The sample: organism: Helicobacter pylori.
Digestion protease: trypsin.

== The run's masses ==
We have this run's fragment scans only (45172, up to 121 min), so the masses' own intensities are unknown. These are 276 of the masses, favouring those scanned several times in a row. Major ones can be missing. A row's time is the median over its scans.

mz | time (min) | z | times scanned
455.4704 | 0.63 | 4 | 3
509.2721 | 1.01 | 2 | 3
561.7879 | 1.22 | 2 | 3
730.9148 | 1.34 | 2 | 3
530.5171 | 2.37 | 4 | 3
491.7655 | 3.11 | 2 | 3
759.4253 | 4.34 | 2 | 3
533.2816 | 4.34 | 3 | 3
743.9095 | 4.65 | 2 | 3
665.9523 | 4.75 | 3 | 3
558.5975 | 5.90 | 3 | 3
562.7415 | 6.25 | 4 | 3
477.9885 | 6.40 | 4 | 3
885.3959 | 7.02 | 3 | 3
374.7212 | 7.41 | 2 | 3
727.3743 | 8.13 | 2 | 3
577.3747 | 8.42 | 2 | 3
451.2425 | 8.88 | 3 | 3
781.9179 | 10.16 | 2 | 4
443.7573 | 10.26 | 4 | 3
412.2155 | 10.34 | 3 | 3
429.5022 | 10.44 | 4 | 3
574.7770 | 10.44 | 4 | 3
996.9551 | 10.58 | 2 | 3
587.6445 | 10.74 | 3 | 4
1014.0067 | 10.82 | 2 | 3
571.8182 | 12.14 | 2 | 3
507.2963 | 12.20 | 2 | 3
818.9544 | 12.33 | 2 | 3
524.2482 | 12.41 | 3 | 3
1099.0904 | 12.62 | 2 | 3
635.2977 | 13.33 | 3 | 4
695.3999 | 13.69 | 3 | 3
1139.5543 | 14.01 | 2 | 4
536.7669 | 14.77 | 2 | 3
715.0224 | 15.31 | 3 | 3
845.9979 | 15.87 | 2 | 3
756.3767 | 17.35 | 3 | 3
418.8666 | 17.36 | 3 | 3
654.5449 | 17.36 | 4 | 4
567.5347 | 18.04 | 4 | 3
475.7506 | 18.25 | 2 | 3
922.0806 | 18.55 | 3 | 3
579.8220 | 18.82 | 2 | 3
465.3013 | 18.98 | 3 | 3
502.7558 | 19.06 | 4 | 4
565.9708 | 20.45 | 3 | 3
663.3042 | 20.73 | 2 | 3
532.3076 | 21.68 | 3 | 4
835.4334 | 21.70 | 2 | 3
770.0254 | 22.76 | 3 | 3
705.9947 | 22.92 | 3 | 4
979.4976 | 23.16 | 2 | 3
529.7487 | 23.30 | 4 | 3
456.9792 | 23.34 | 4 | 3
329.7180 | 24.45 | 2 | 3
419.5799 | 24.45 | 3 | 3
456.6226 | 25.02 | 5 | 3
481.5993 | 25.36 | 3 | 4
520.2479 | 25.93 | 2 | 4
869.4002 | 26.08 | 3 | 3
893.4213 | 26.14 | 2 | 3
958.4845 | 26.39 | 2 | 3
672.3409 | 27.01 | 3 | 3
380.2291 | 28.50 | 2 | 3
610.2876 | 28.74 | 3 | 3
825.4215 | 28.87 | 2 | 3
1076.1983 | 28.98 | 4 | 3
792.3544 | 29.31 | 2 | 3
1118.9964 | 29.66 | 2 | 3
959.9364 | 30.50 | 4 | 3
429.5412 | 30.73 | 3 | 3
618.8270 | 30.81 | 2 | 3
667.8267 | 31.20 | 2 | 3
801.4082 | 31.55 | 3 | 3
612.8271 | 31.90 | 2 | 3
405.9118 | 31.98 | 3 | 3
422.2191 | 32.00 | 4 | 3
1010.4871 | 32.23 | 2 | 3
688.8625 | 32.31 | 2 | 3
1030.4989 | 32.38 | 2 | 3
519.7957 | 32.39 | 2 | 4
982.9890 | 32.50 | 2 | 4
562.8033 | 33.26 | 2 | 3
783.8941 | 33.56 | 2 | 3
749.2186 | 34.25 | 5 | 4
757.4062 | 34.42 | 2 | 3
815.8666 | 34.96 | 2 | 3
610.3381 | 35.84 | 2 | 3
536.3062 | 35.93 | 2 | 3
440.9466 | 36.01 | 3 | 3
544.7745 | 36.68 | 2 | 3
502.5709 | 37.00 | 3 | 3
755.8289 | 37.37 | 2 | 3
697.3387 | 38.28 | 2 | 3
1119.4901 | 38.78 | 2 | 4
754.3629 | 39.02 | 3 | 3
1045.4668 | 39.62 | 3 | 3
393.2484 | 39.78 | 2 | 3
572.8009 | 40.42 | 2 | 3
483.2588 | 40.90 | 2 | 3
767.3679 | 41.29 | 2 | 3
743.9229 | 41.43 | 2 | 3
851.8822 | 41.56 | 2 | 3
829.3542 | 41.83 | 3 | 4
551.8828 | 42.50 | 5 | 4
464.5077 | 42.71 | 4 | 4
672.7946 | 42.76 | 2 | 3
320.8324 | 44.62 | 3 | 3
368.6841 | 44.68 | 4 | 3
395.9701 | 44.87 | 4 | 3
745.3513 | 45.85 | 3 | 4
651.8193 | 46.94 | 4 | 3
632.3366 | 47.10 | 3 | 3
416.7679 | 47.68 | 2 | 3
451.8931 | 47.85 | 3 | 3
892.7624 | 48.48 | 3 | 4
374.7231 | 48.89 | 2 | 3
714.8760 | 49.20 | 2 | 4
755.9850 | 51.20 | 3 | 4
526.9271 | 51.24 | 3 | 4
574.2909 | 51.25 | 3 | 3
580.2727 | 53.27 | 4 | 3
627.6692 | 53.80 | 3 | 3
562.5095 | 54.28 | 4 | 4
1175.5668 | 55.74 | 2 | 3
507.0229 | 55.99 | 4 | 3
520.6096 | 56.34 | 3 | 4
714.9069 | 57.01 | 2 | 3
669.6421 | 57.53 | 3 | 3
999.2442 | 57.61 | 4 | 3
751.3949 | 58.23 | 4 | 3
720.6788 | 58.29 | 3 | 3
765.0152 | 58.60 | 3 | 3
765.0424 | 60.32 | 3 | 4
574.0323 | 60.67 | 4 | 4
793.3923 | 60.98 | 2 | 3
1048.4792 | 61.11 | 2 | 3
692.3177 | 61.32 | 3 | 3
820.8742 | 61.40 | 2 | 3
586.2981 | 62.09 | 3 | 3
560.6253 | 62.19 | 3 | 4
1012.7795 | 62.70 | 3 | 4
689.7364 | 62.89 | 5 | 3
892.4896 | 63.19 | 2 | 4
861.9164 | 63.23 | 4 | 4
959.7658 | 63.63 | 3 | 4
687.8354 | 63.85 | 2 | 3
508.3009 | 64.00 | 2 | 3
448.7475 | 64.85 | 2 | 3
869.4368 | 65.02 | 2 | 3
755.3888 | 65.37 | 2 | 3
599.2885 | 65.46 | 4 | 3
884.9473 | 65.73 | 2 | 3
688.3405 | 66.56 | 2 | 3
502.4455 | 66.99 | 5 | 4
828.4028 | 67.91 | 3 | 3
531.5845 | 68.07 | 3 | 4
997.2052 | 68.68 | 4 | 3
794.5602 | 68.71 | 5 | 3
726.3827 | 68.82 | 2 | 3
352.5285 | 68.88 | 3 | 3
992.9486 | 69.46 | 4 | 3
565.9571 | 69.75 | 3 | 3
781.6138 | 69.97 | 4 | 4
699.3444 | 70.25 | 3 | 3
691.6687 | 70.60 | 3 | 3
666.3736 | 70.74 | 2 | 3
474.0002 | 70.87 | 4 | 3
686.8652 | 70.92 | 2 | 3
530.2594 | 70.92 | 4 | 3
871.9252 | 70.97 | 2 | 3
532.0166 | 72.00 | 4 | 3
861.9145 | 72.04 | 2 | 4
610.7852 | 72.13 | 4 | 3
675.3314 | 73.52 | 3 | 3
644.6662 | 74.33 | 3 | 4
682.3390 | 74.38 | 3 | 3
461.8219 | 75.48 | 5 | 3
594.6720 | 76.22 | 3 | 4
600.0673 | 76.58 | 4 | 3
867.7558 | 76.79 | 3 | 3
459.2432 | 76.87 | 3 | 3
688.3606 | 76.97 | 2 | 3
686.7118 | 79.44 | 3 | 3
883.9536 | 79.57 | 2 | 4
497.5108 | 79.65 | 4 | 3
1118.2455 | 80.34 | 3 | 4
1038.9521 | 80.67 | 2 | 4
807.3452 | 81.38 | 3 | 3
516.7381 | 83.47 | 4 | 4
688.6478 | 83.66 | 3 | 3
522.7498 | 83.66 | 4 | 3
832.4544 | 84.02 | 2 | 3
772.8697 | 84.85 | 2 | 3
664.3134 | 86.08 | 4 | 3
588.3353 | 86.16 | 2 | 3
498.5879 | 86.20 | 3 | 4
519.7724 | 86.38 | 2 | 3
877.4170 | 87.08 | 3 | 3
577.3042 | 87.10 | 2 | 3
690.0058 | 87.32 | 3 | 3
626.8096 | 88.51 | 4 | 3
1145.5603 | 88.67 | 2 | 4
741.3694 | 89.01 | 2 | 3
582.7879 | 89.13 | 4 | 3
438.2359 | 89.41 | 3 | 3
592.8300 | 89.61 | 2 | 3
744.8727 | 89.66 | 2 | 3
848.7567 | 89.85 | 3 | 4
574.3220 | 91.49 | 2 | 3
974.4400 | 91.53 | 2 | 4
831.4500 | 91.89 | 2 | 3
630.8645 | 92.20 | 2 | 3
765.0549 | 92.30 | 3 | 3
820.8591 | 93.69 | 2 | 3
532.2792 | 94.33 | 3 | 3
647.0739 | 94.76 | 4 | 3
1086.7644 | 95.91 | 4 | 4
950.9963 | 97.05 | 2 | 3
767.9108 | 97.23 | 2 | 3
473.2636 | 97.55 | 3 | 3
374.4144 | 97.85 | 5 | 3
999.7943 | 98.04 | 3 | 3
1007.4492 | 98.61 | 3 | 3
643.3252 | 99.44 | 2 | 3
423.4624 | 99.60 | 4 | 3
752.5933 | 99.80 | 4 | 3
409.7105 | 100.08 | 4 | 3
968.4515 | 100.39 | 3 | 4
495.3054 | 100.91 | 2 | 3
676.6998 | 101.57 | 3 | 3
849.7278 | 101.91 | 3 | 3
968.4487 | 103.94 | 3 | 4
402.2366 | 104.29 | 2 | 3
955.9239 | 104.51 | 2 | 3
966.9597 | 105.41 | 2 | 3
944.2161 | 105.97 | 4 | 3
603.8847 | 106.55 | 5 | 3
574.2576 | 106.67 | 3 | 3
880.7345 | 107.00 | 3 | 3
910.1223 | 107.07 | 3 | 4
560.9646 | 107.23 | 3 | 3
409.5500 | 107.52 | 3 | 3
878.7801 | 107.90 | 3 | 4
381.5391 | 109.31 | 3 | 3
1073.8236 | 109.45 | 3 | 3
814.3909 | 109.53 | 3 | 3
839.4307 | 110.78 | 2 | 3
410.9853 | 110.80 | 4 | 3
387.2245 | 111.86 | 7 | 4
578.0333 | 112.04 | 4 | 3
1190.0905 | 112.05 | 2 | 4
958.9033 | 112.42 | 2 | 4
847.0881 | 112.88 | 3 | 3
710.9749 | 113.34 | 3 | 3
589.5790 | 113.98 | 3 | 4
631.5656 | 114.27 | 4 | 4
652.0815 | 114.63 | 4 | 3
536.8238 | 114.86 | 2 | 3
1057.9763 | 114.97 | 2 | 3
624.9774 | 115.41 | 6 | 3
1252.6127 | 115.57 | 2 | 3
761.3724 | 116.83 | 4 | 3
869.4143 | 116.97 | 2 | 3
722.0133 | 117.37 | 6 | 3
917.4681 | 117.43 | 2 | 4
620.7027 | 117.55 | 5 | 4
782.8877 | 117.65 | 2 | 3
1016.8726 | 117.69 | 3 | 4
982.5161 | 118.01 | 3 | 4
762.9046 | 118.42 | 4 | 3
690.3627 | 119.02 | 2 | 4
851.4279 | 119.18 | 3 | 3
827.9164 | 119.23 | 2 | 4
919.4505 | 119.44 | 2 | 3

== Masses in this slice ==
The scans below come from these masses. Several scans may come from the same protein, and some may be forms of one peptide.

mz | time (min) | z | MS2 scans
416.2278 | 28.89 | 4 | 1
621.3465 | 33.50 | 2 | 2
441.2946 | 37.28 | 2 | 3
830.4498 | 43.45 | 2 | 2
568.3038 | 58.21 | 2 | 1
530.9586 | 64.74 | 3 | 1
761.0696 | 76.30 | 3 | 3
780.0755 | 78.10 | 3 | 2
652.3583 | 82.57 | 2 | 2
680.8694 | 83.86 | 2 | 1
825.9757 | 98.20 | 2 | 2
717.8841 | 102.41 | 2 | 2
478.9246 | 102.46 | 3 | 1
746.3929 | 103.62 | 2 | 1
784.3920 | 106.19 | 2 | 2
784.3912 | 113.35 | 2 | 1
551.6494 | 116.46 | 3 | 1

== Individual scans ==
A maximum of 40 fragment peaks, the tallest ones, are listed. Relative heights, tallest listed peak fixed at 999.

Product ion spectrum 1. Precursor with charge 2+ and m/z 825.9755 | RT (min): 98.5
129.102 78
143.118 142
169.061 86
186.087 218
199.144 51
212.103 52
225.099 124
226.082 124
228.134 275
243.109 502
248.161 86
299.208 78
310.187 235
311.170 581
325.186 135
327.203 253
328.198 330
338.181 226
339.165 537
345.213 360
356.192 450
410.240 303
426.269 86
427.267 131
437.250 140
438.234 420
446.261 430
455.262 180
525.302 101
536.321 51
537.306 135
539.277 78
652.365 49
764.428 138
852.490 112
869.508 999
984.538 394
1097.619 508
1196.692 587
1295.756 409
Sequence: QGGIVVIDPNLVTPTK (confident, 99%)
Protein: 2-oxoacid:acceptor oxidoreductase family protein (oorC, A0A0J8K0E3)
Interpreted peaks:
869.51: y8
1196.69: y11
339.17: b4-NH3
1097.62: y10
243.11: b3
356.19: b4
446.26: y4
438.23: b5-NH3
1295.76: y12
984.54: y9
345.21: y3
328.20: a4
228.13: int(NL)
327.20: y3-H2O
338.18: b4-H2O
186.09: b2
455.26: b5
437.25: b5-H2O
764.43: b8-H2O
537.31: b6-NH3
325.19: int(PNL)
427.27: a5
225.10: b3-H2O
226.08: b3-NH3
852.49: y8-NH3
525.30: int(PNLVT)
169.06: b2-NH3
248.16: y2
129.10: y1-H2O
212.10: int(PN)
199.14: int(VV)
536.32: b6-H2O

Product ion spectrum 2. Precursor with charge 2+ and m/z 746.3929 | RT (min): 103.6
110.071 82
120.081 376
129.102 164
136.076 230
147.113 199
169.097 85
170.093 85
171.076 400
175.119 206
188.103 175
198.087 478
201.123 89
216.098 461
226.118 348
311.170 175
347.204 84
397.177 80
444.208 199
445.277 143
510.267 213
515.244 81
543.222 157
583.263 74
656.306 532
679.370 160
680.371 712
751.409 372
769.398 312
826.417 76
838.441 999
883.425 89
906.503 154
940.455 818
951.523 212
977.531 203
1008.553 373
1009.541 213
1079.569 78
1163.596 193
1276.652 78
Sequence: [Carbamidomethyl]-ASLDAANLSFANIK (leaning, 70%)
Protein: TolC family protein (AM496_06450, A0ABD4B4D6), if the peptide is right
Interpreted peaks:
198.09: b2-H2O
216.10: b2
120.08: Imm-F
977.53: y9
444.21: b4
147.11: y1
1163.60: y11
311.17: b3-H2O
188.10: a2
129.10: y1-H2O
679.37: y6
906.50: y8
445.28: y4
515.24: b5

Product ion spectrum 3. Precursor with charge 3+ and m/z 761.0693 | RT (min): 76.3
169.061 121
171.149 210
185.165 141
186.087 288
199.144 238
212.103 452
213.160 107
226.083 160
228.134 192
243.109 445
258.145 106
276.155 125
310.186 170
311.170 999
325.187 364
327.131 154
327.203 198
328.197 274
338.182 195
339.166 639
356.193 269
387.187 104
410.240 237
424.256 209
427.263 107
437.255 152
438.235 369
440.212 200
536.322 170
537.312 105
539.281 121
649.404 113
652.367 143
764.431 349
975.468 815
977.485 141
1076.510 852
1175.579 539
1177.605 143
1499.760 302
Relative to scan 1, the neutral mass is about 630.25 Da heavier. The peaks in common include that scan's b2, b3 and b4. Shifted by that mass: scan 1's y3 to 975.47 (y8 here), y4 to 1076.51 (y9 here), y8 to 1499.76 (y13 here).
Sequence: QGGIVVIDPNLVTPTKEDEEK (fairly confident, 90%)
Protein: 2-oxoacid:acceptor oxidoreductase family protein (oorC, A0A0J8K0E3)
Interpreted peaks:
1076.51: y9
975.47: y8
339.17: b4-NH3
1175.58: y10
212.10: int(PN)
243.11: b3
438.24: b5-NH3
325.19: int(PNL)
764.43: b8-H2O
1499.76: y13
186.09: b2
328.20: a4
356.19: b4
199.14: int(VV)
171.15: int(VV-CO)
424.26: int(PNLV)
440.21: int(IDPN)
327.20: int(NLV)
338.18: b4-H2O
228.13: int(NL)
536.32: b6-H2O
226.08: b3-NH3
327.13: int(DPN)
437.26: b5-H2O
185.17: int(IV-CO)
276.16: y2
169.06: b2-NH3
649.40: b7-H2O
213.16: int(IV)
258.15: y2-H2O
387.19: y3-H2O

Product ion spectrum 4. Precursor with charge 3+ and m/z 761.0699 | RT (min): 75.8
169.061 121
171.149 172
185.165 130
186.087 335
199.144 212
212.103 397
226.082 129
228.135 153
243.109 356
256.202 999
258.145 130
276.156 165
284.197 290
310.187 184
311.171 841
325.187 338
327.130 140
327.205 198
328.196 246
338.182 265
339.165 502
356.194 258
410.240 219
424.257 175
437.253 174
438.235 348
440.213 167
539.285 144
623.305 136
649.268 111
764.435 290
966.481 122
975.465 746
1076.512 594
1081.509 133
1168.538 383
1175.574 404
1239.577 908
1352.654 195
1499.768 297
The same precursor as scan 3. Recurring here: scan 3's b2, b3, b4, y2, y8, y9, y10 and y13.
Sequence: QGGIVVIDPNLVTPTKEDEEK (fairly confident, 90%)
Protein: 2-oxoacid:acceptor oxidoreductase family protein (oorC, A0A0J8K0E3)
Interpreted peaks:
975.47: y8
1076.51: y9
339.17: b4-NH3
1175.57: y10
212.10: int(PN)
243.11: b3
438.24: b5-NH3
325.19: int(PNL)
186.09: b2
1499.77: y13
764.44: b8-H2O
338.18: b4-H2O
356.19: b4
328.20: a4
199.14: int(VV)
327.21: int(NLV)
424.26: int(PNLV)
437.25: b5-H2O
171.15: int(VV-CO)
440.21: int(IDPN)
276.16: y2
228.14: int(NL)
327.13: int(DPN)
258.15: y2-H2O
226.08: b3-NH3
169.06: b2-NH3
649.27: y5

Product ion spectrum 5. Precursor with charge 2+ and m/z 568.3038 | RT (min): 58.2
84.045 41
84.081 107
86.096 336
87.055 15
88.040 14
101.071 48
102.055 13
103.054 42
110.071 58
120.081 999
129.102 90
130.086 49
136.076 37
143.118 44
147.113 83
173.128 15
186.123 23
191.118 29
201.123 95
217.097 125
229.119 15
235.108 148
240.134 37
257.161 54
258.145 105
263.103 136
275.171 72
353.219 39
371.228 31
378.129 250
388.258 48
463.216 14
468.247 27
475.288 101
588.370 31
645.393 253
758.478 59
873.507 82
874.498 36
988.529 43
Sequence: FDDIGLSLQK (confident, 99%)
Protein: TolC family protein (AM496_06450, A0ABD4B4D6)
Interpreted peaks:
120.08: Imm-F
86.10: Imm-L/I
645.39: y6
378.13: b3
235.11: a2
263.10: b2
84.08: Imm-K-NH3
258.15: y2-NH3
475.29: y4
201.12: int(LS)
129.10: y1-H2O
147.11: y1
873.51: y8
275.17: y2
758.48: y7
257.16: y2-H2O
130.09: y1-NH3
101.07: Imm-Q
388.26: y3
988.53: y9
84.05: Imm-Q-NH3
588.37: y5
371.23: y3-NH3
173.13: int(LS-CO)
229.12: int(DI)
88.04: Imm-D

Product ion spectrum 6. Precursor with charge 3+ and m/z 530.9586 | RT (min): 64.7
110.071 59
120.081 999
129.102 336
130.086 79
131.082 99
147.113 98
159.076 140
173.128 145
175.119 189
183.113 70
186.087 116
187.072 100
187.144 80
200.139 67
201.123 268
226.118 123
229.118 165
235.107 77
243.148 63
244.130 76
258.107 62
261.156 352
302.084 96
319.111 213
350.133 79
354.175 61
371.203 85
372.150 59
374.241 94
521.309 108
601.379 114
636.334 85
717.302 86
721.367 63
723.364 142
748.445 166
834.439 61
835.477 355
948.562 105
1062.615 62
Sequence: ASLDAANLSFANIKR (confident, 99%)
Protein: TolC family protein (AM496_06450, A0ABD4B4D6)
Interpreted peaks:
120.08: Imm-F
835.48: y7
175.12: y1
748.45: y6
159.08: b2
601.38: y5
948.56: y8
131.08: a2
200.14: y3-NH3++
258.11: int(DAA)
1062.62: y9
372.15: int(DAAN)

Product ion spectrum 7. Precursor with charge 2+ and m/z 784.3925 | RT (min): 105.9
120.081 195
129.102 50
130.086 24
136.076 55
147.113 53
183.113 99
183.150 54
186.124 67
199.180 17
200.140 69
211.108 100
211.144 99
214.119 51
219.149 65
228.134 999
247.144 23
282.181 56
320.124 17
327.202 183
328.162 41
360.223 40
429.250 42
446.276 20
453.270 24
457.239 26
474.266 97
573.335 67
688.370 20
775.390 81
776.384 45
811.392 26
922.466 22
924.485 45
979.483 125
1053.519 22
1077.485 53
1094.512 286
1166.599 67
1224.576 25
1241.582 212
Sequence: LNVFN[Deamidated]GFSDVNNVK (confident, 99%)
Protein: TolC family protein (AM496_06450, A0ABD4B4D6)
Interpreted peaks:
228.13: b2
1094.51: b10
1241.58: y11
120.08: Imm-F
327.20: b3
979.48: y9
211.11: b2-NH3
474.27: b4
775.39: y7
200.14: a2
186.12: int(NV-CO)
573.34: y5
219.15: int(VF-CO)
1077.49: b10-NH3
147.11: y1
214.12: int(NV)
129.10: y1-H2O
328.16: int(VNN)
360.22: y3
457.24: b4-NH3
130.09: y1-NH3
247.14: int(VF)
922.47: y8
688.37: y6
446.28: a4
320.12: int(FN[Deamidated]G)

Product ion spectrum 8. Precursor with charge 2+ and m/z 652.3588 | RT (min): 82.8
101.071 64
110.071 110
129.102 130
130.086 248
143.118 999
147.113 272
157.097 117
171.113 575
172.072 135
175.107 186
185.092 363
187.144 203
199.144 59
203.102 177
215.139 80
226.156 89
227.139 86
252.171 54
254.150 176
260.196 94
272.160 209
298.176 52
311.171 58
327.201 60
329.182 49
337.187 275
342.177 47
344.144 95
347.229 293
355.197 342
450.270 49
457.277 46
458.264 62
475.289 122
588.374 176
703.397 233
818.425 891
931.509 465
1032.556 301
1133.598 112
Sequence: GLTTIDDLQSLK (confident, 99%)
Protein: TolC family protein (AM496_06450, A0ABD4B4D6)
Interpreted peaks:
143.12: a2
818.43: y7
171.11: b2
931.51: y8
185.09: int(TT-H2O)
355.20: b4-H2O
1032.56: y9
347.23: y3
147.11: y1
130.09: y1-NH3
703.40: y6
272.16: b3
187.14: int(LT-CO)
175.11: int(TT-CO)
203.10: int(TT)
254.15: b3-H2O
588.37: y5
129.10: y1-H2O
475.29: y4
1133.60: y10
344.14: int(IDD)
260.20: y2
215.14: int(LT)
101.07: Imm-Q
458.26: y4-NH3
311.17: int(LQS-H2O)
329.18: int(LQS)
457.28: y4-H2O

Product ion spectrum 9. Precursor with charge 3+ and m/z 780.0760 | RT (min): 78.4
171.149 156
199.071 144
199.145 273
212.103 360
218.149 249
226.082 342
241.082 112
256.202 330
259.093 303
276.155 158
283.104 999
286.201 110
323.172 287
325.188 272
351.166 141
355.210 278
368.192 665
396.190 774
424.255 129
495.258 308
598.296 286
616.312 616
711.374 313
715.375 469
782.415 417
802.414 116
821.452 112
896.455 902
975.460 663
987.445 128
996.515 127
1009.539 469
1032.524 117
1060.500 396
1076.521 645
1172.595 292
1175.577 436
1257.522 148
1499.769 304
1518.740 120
Sequence: no reliable match

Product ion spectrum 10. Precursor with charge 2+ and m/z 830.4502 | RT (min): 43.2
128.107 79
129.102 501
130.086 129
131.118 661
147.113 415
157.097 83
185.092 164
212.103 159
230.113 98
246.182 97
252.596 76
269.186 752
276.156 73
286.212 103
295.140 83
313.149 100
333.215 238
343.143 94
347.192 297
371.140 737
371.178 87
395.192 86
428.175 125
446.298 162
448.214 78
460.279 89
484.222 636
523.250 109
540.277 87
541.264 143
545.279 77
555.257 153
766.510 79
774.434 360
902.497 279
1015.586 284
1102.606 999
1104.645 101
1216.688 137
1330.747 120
Sequence: GATTNLSLQAQELSVK (confident, 99%)
Protein: TolC family protein (AM496_06450, A0ABD4B4D6)
Interpreted peaks:
1102.61: y10
129.10: y1-H2O
147.11: y1
774.43: y7
1015.59: y9
902.50: y8
333.22: y3
446.30: y4
212.10: b3-H2O
541.26: b6-NH3
130.09: y1-NH3
428.18: b5-NH3
313.15: b4-H2O
230.11: b3
246.18: y2
540.28: b6-H2O

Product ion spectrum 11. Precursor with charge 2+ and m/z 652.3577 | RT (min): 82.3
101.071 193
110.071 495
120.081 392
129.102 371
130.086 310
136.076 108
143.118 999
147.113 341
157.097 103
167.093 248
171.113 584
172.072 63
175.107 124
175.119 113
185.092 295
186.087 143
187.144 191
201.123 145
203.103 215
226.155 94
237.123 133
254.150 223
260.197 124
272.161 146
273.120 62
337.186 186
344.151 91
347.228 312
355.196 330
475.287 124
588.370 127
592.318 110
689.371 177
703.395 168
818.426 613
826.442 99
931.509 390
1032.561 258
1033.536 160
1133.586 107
The same precursor as scan 8. The peaks in common include that scan's y2, y3, y4, y5, y6, y7, y8 and y9.
Sequence: GLTTIDDLQSLK (confident, 99%)
Protein: TolC family protein (AM496_06450, A0ABD4B4D6)
Interpreted peaks:
143.12: a2
818.43: y7
171.11: b2
931.51: y8
129.10: y1-H2O
147.11: y1
355.20: b4-H2O
347.23: y3
130.09: y1-NH3
185.09: int(TT-H2O)
1032.56: y9
254.15: b3-H2O
203.10: int(TT)
101.07: Imm-Q
703.40: y6
272.16: b3
201.12: int(SL)
588.37: y5
175.11: int(TT-CO)
260.20: y2
475.29: y4

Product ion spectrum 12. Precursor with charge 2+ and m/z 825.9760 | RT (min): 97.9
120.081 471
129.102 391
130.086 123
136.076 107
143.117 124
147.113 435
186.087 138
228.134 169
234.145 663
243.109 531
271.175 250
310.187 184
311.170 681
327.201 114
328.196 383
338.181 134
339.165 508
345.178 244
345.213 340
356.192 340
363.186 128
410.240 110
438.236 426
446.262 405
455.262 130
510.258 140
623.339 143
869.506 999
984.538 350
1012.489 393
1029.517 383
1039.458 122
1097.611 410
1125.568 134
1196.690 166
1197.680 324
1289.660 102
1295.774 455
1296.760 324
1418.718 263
Same precursor as scan 1. The peaks in common include that scan's b4, b5, y3, y4, y8, y9, y10 and y11.
Sequence: QGGIVVIDPNLVTPTK (confident, 99%)
Protein: 2-oxoacid:acceptor oxidoreductase family protein (oorC, A0A0J8K0E3)
Interpreted peaks:
869.51: y8
243.11: b3
339.17: b4-NH3
147.11: y1
438.24: b5-NH3
1097.61: y10
446.26: y4
129.10: y1-H2O
328.20: a4
984.54: y9
345.21: y3
356.19: b4
228.13: int(NL)
1196.69: y11
186.09: b2
338.18: b4-H2O
455.26: b5
130.09: y1-NH3
327.20: y3-H2O

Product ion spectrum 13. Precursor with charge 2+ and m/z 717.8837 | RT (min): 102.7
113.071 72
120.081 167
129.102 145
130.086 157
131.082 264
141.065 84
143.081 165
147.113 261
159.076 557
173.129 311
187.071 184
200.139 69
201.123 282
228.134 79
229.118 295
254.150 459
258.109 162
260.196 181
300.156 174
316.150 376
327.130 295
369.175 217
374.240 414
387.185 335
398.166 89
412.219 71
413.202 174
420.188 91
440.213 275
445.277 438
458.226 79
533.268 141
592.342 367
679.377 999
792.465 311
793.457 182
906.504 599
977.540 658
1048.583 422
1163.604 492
Against scan 6, this peptide measures about 156.10 Da lighter. The peaks in common include scan 6's b2. Shifted by that mass: scan 6's y5 to 445.28 (y4 here), y6 to 592.34 (y5 here), y7 to 679.38 (y6 here), y8 to 792.47 (y7 here), y9 to 906.50 (y8 here).
Sequence: ASLDAANLSFANIK (confident, 99%)
Protein: TolC family protein (AM496_06450, A0ABD4B4D6)
Interpreted peaks:
679.38: y6
977.54: y9
906.50: y8
159.08: b2
1163.60: y11
254.15: b3-H2O
445.28: y4
1048.58: y10
374.24: y3
316.15: int(SLD)
592.34: y5
387.19: b4
173.13: int(SL-CO)
792.47: y7
229.12: int(LD)
201.12: int(SL)
440.21: b5-H2O
131.08: a2
147.11: y1
369.18: b4-H2O
187.07: int(DA)
260.20: y2
300.16: int(LDA)
120.08: Imm-F
143.08: int(AA)
258.11: int(DAA)
130.09: y1-NH3
129.10: y1-H2O
420.19: int(SFAN)
141.07: b2-H2O
458.23: b5
228.13: int(NL)
200.14: int(NL-CO)

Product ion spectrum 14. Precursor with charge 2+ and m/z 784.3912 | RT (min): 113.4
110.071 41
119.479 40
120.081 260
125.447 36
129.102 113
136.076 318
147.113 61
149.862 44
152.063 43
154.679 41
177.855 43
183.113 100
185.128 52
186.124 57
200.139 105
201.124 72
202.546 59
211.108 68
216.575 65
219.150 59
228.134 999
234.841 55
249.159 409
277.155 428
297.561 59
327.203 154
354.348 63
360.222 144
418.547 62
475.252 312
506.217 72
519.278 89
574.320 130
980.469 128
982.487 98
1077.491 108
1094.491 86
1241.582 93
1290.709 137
Same precursor as scan 7, but 7 min later. A modification may sit on another residue here, which would move the fragments between the two sites. Shared peaks include that scan's b2, b3, y1, y3 and y11.
Sequence: LNVFNGFSDVN[Deamidated]NVK (fairly confident, 95%)
Protein: TolC family protein (AM496_06450, A0ABD4B4D6)
Interpreted peaks:
228.13: b2
475.25: y4
120.08: Imm-F
327.20: b3
360.22: y3
574.32: y5
980.47: y9
129.10: y1-H2O
1077.49: y10-NH3
200.14: a2
1241.58: y11
211.11: b2-NH3
147.11: y1

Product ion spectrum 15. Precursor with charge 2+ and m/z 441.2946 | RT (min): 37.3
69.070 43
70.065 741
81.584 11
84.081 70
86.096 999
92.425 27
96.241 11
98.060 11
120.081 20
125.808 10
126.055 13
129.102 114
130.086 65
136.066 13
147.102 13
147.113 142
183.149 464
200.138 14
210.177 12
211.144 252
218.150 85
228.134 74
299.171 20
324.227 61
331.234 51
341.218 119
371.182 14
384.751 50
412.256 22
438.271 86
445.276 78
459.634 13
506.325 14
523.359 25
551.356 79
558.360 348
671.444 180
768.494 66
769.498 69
Sequence: IPIINIAK (confident, 99%)
Protein: 2-oxoacid:acceptor oxidoreductase family protein (oorC, A0A0J8K0E3)
Interpreted peaks:
86.10: Imm-L/I
70.07: Imm-P
183.15: a2
558.36: y5
211.14: b2
671.44: y6
147.11: y1
341.22: int(IIN)
129.10: y1-H2O
438.27: int(PIIN)
218.15: y2
551.36: b5
445.28: y4
228.13: int(IN)
84.08: Imm-K-NH3
768.49: y7
130.09: y1-NH3
324.23: b3
331.23: y3
384.75: y7++
523.36: a5
412.26: int(INIA)
299.17: int(NIA)
200.14: y2-H2O

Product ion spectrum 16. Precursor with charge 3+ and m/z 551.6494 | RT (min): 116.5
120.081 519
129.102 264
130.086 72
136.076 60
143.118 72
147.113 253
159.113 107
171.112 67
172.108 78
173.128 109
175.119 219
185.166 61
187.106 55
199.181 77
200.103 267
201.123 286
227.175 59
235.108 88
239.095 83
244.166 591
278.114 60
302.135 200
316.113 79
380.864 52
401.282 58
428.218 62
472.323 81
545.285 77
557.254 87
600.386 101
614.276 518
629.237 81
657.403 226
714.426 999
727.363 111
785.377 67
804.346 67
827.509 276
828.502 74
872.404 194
Sequence: no peptide assigned

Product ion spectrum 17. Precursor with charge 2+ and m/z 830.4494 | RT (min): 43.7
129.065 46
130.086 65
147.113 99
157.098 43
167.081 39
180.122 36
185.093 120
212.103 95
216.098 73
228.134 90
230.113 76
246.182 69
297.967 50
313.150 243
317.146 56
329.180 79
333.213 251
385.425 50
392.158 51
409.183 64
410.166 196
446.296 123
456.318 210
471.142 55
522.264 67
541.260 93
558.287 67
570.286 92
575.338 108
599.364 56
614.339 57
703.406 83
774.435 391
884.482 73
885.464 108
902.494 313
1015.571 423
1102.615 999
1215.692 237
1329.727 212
The same precursor as scan 10. Recurring here: scan 10's y1, y2, y3, y4, y7, y8, y9 and y10.
Sequence: GATTNLSLQAQELSVK (confident, 99%)
Protein: TolC family protein (AM496_06450, A0ABD4B4D6)
Interpreted peaks:
1102.62: y10
1015.57: y9
774.44: y7
902.49: y8
333.21: y3
313.15: b4-H2O
1215.69: y11
1329.73: y12
446.30: y4
575.34: y5
885.46: y8-NH3
147.11: y1
212.10: b3-H2O
541.26: b6-NH3
228.13: int(NL)
329.18: int(TNL)
230.11: b3
216.10: int(TN)
884.48: y8-H2O
246.18: y2
558.29: b6
130.09: y1-NH3
317.15: int(TTN)
129.07: b2

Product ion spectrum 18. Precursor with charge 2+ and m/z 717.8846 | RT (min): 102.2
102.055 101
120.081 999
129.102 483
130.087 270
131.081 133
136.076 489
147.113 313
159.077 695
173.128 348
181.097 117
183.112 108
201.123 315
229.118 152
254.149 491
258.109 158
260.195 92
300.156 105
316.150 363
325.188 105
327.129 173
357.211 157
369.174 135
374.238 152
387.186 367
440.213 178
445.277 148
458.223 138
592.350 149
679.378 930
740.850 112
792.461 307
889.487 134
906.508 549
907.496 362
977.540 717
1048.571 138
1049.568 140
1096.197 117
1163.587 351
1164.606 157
Same precursor as scan 13. Shared peaks include scan 13's y4, y5, y6, y7, y8, y9, y10 and y11.
Sequence: ASLDAANLSFANIK (confident, 99%)
Protein: TolC family protein (AM496_06450, A0ABD4B4D6)
Interpreted peaks:
120.08: Imm-F
679.38: y6
977.54: y9
159.08: b2
906.51: y8
254.15: b3-H2O
129.10: y1-H2O
387.19: b4
316.15: int(SLD)
1163.59: y11
173.13: int(SL-CO)
201.12: int(SL)
147.11: y1
792.46: y7
130.09: y1-NH3
440.21: b5-H2O
258.11: int(DAA)
357.21: y3-NH3
229.12: int(LD)
374.24: y3
592.35: y5
445.28: y4
1049.57: y10 13C
1048.57: y10
458.22: b5
369.17: b4-H2O
889.49: y8-NH3
131.08: a2
183.11: int(SL-H2O)
300.16: int(LDA)
260.20: y2

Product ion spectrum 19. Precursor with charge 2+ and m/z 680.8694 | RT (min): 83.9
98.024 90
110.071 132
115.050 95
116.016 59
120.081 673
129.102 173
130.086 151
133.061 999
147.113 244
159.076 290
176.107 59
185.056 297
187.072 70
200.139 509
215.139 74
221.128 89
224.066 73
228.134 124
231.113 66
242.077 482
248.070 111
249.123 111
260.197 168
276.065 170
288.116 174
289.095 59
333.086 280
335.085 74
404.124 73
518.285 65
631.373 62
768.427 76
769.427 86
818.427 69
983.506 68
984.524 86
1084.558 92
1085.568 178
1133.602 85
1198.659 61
Sequence: [Carbamidomethyl]-GLTTIDDLQSLK (tentative, 40%)
Protein: TolC family protein (AM496_06450, A0ABD4B4D6), if the peptide is right
Interpreted peaks:
200.14: a2
147.11: y1
129.10: y1-H2O
260.20: y2
130.09: y1-NH3
228.13: b2
115.05: b1
1133.60: y10
818.43: y7

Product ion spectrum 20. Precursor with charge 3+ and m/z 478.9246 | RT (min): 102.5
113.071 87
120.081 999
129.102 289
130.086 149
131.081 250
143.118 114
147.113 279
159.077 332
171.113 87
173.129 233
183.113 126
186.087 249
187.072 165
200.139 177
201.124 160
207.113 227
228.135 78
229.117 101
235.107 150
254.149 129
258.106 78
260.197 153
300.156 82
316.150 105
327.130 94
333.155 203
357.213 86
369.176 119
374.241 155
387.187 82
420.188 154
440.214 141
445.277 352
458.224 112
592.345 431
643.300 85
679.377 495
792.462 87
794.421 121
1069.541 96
Same neutral mass as scan 13, at another charge and at about the same time. The peaks in common include scan 13's b5, y1, y2, y3, y4, y5, y6 and y7.
Sequence: ASLDAANLSFANIK (confident, 99%)
Protein: TolC family protein (AM496_06450, A0ABD4B4D6)
Interpreted peaks:
120.08: Imm-F
679.38: y6
592.35: y5
445.28: y4
159.08: b2
129.10: y1-H2O
147.11: y1
131.08: a2
186.09: int(AN)
173.13: int(SL-CO)
207.11: int(SF-CO)
333.16: int(FAN)
200.14: int(NL-CO)
187.07: int(DA)
201.12: int(SL)
374.24: y3
420.19: int(SFAN)
260.20: y2
235.11: int(SF)
130.09: y1-NH3
440.21: b5-H2O
254.15: b3-H2O
183.11: int(SL-H2O)
369.18: b4-H2O
458.22: b5
316.15: int(SLD)
229.12: int(LD)
792.46: y7
357.21: y3-NH3
643.30: b7
387.19: b4
300.16: int(LDA)
228.14: int(NL)
258.11: int(DAA)

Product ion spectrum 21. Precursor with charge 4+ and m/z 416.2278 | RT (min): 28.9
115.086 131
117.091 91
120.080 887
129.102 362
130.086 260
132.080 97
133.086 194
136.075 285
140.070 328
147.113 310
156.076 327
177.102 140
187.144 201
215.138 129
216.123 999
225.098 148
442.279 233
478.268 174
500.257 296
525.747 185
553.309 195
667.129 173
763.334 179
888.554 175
Sequence: not identified

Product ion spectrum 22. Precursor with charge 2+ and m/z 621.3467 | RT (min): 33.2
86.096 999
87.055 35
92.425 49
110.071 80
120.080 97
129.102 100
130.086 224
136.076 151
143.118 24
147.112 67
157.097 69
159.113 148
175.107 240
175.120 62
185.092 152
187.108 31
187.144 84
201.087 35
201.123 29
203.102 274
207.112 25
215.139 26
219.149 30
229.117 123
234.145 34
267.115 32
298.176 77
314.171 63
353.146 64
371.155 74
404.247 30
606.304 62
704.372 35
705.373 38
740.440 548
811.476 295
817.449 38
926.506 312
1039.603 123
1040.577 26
Sequence: TTIDAPNLQLR (confident, 99%)
Protein: TolC family protein (AM496_06450, A0ABD4B4D6)
Interpreted peaks:
86.10: Imm-L/I
740.44: y6
926.51: y8
811.48: y7
203.10: b2
175.11: a2
185.09: b2-H2O
229.12: int(ID)
1039.60: y9
187.14: int(TI-CO)
298.18: b3-H2O
175.12: y1
87.06: Imm-N
201.12: int(ID-CO)
215.14: int(TI)

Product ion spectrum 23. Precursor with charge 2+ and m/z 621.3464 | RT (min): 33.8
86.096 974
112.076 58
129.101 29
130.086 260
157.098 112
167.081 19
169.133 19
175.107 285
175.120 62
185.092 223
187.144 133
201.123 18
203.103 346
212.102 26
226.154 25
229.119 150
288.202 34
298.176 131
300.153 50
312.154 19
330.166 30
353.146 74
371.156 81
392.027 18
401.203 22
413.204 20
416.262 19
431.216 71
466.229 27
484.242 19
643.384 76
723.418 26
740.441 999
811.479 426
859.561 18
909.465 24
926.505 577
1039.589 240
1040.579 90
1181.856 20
Same precursor as scan 22. Shared peaks include scan 22's b2, y1, y6, y7, y8 and y9.
Sequence: TTIDAPNLQLR (confident, 99%)
Protein: TolC family protein (AM496_06450, A0ABD4B4D6)
Interpreted peaks:
740.44: y6
86.10: Imm-L/I
926.51: y8
811.48: y7
203.10: b2
175.11: a2
1039.59: y9
185.09: b2-H2O
229.12: int(ID)
298.18: b3-H2O
643.38: y5
431.22: b4
175.12: y1
300.15: int(IDA)
288.20: y2
330.17: int(TID)
723.42: y6-NH3
212.10: int(PN)
401.20: int(TIDA)
413.20: b4-H2O
416.26: y3
484.24: b5-H2O
312.15: int(TID-H2O)
201.12: int(ID-CO)

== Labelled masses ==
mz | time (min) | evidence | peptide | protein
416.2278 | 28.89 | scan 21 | unknown | -
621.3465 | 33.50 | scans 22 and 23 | TTIDAPNLQLR | TolC family protein (A0ABD4B4D6)
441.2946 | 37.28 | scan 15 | IPIINIAK | oorC
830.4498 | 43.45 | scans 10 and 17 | GATTNLSLQAQELSVK | TolC family protein (A0ABD4B4D6)
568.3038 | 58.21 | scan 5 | FDDIGLSLQK | TolC family protein (A0ABD4B4D6)
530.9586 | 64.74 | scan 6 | ASLDAANLSFANIKR | TolC family protein (A0ABD4B4D6)
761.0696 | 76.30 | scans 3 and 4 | QGGIVVIDPNLVTPTKEDEEK | oorC
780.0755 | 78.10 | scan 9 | unknown | -
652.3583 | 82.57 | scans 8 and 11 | GLTTIDDLQSLK | TolC family protein (A0ABD4B4D6)
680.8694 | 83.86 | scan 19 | [Carbamidomethyl]-GLTTIDDLQSLK (only a guess) | TolC family protein (A0ABD4B4D6), if the peptide is right
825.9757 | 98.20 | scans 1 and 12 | QGGIVVIDPNLVTPTK | oorC
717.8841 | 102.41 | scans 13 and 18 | ASLDAANLSFANIK | TolC family protein (A0ABD4B4D6)
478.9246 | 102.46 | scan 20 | ASLDAANLSFANIK | TolC family protein (A0ABD4B4D6)
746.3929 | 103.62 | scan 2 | [Carbamidomethyl]-ASLDAANLSFANIK (uncertain) | TolC family protein (A0ABD4B4D6), if the peptide is right
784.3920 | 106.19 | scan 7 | LNVFN[Deamidated]GFSDVNNVK | TolC family protein (A0ABD4B4D6)
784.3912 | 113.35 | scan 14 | LNVFNGFSDVN[Deamidated]NVK | TolC family protein (A0ABD4B4D6)
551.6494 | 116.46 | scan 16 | unknown | -

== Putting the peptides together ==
- Scans 1, 3, 4, 12 and 15: 3 peptides of 2-oxoacid:acceptor oxidoreductase family protein (oorC, A0A0J8K0E3). These scans cover residues 89-109 and 115-122 of its 184 residues.
- Scans 5, 6, 7, 8, 10, 11, 13, 14, 17, 18, 20, 22 and 23: 7 peptides of TolC family protein (AM496_06450, A0ABD4B4D6). These scans cover residues 93-108, 155-168, 230-241, 279-289, 357-366 and 410-424 of its 477 residues. Scans 2 and 19 may belong here too.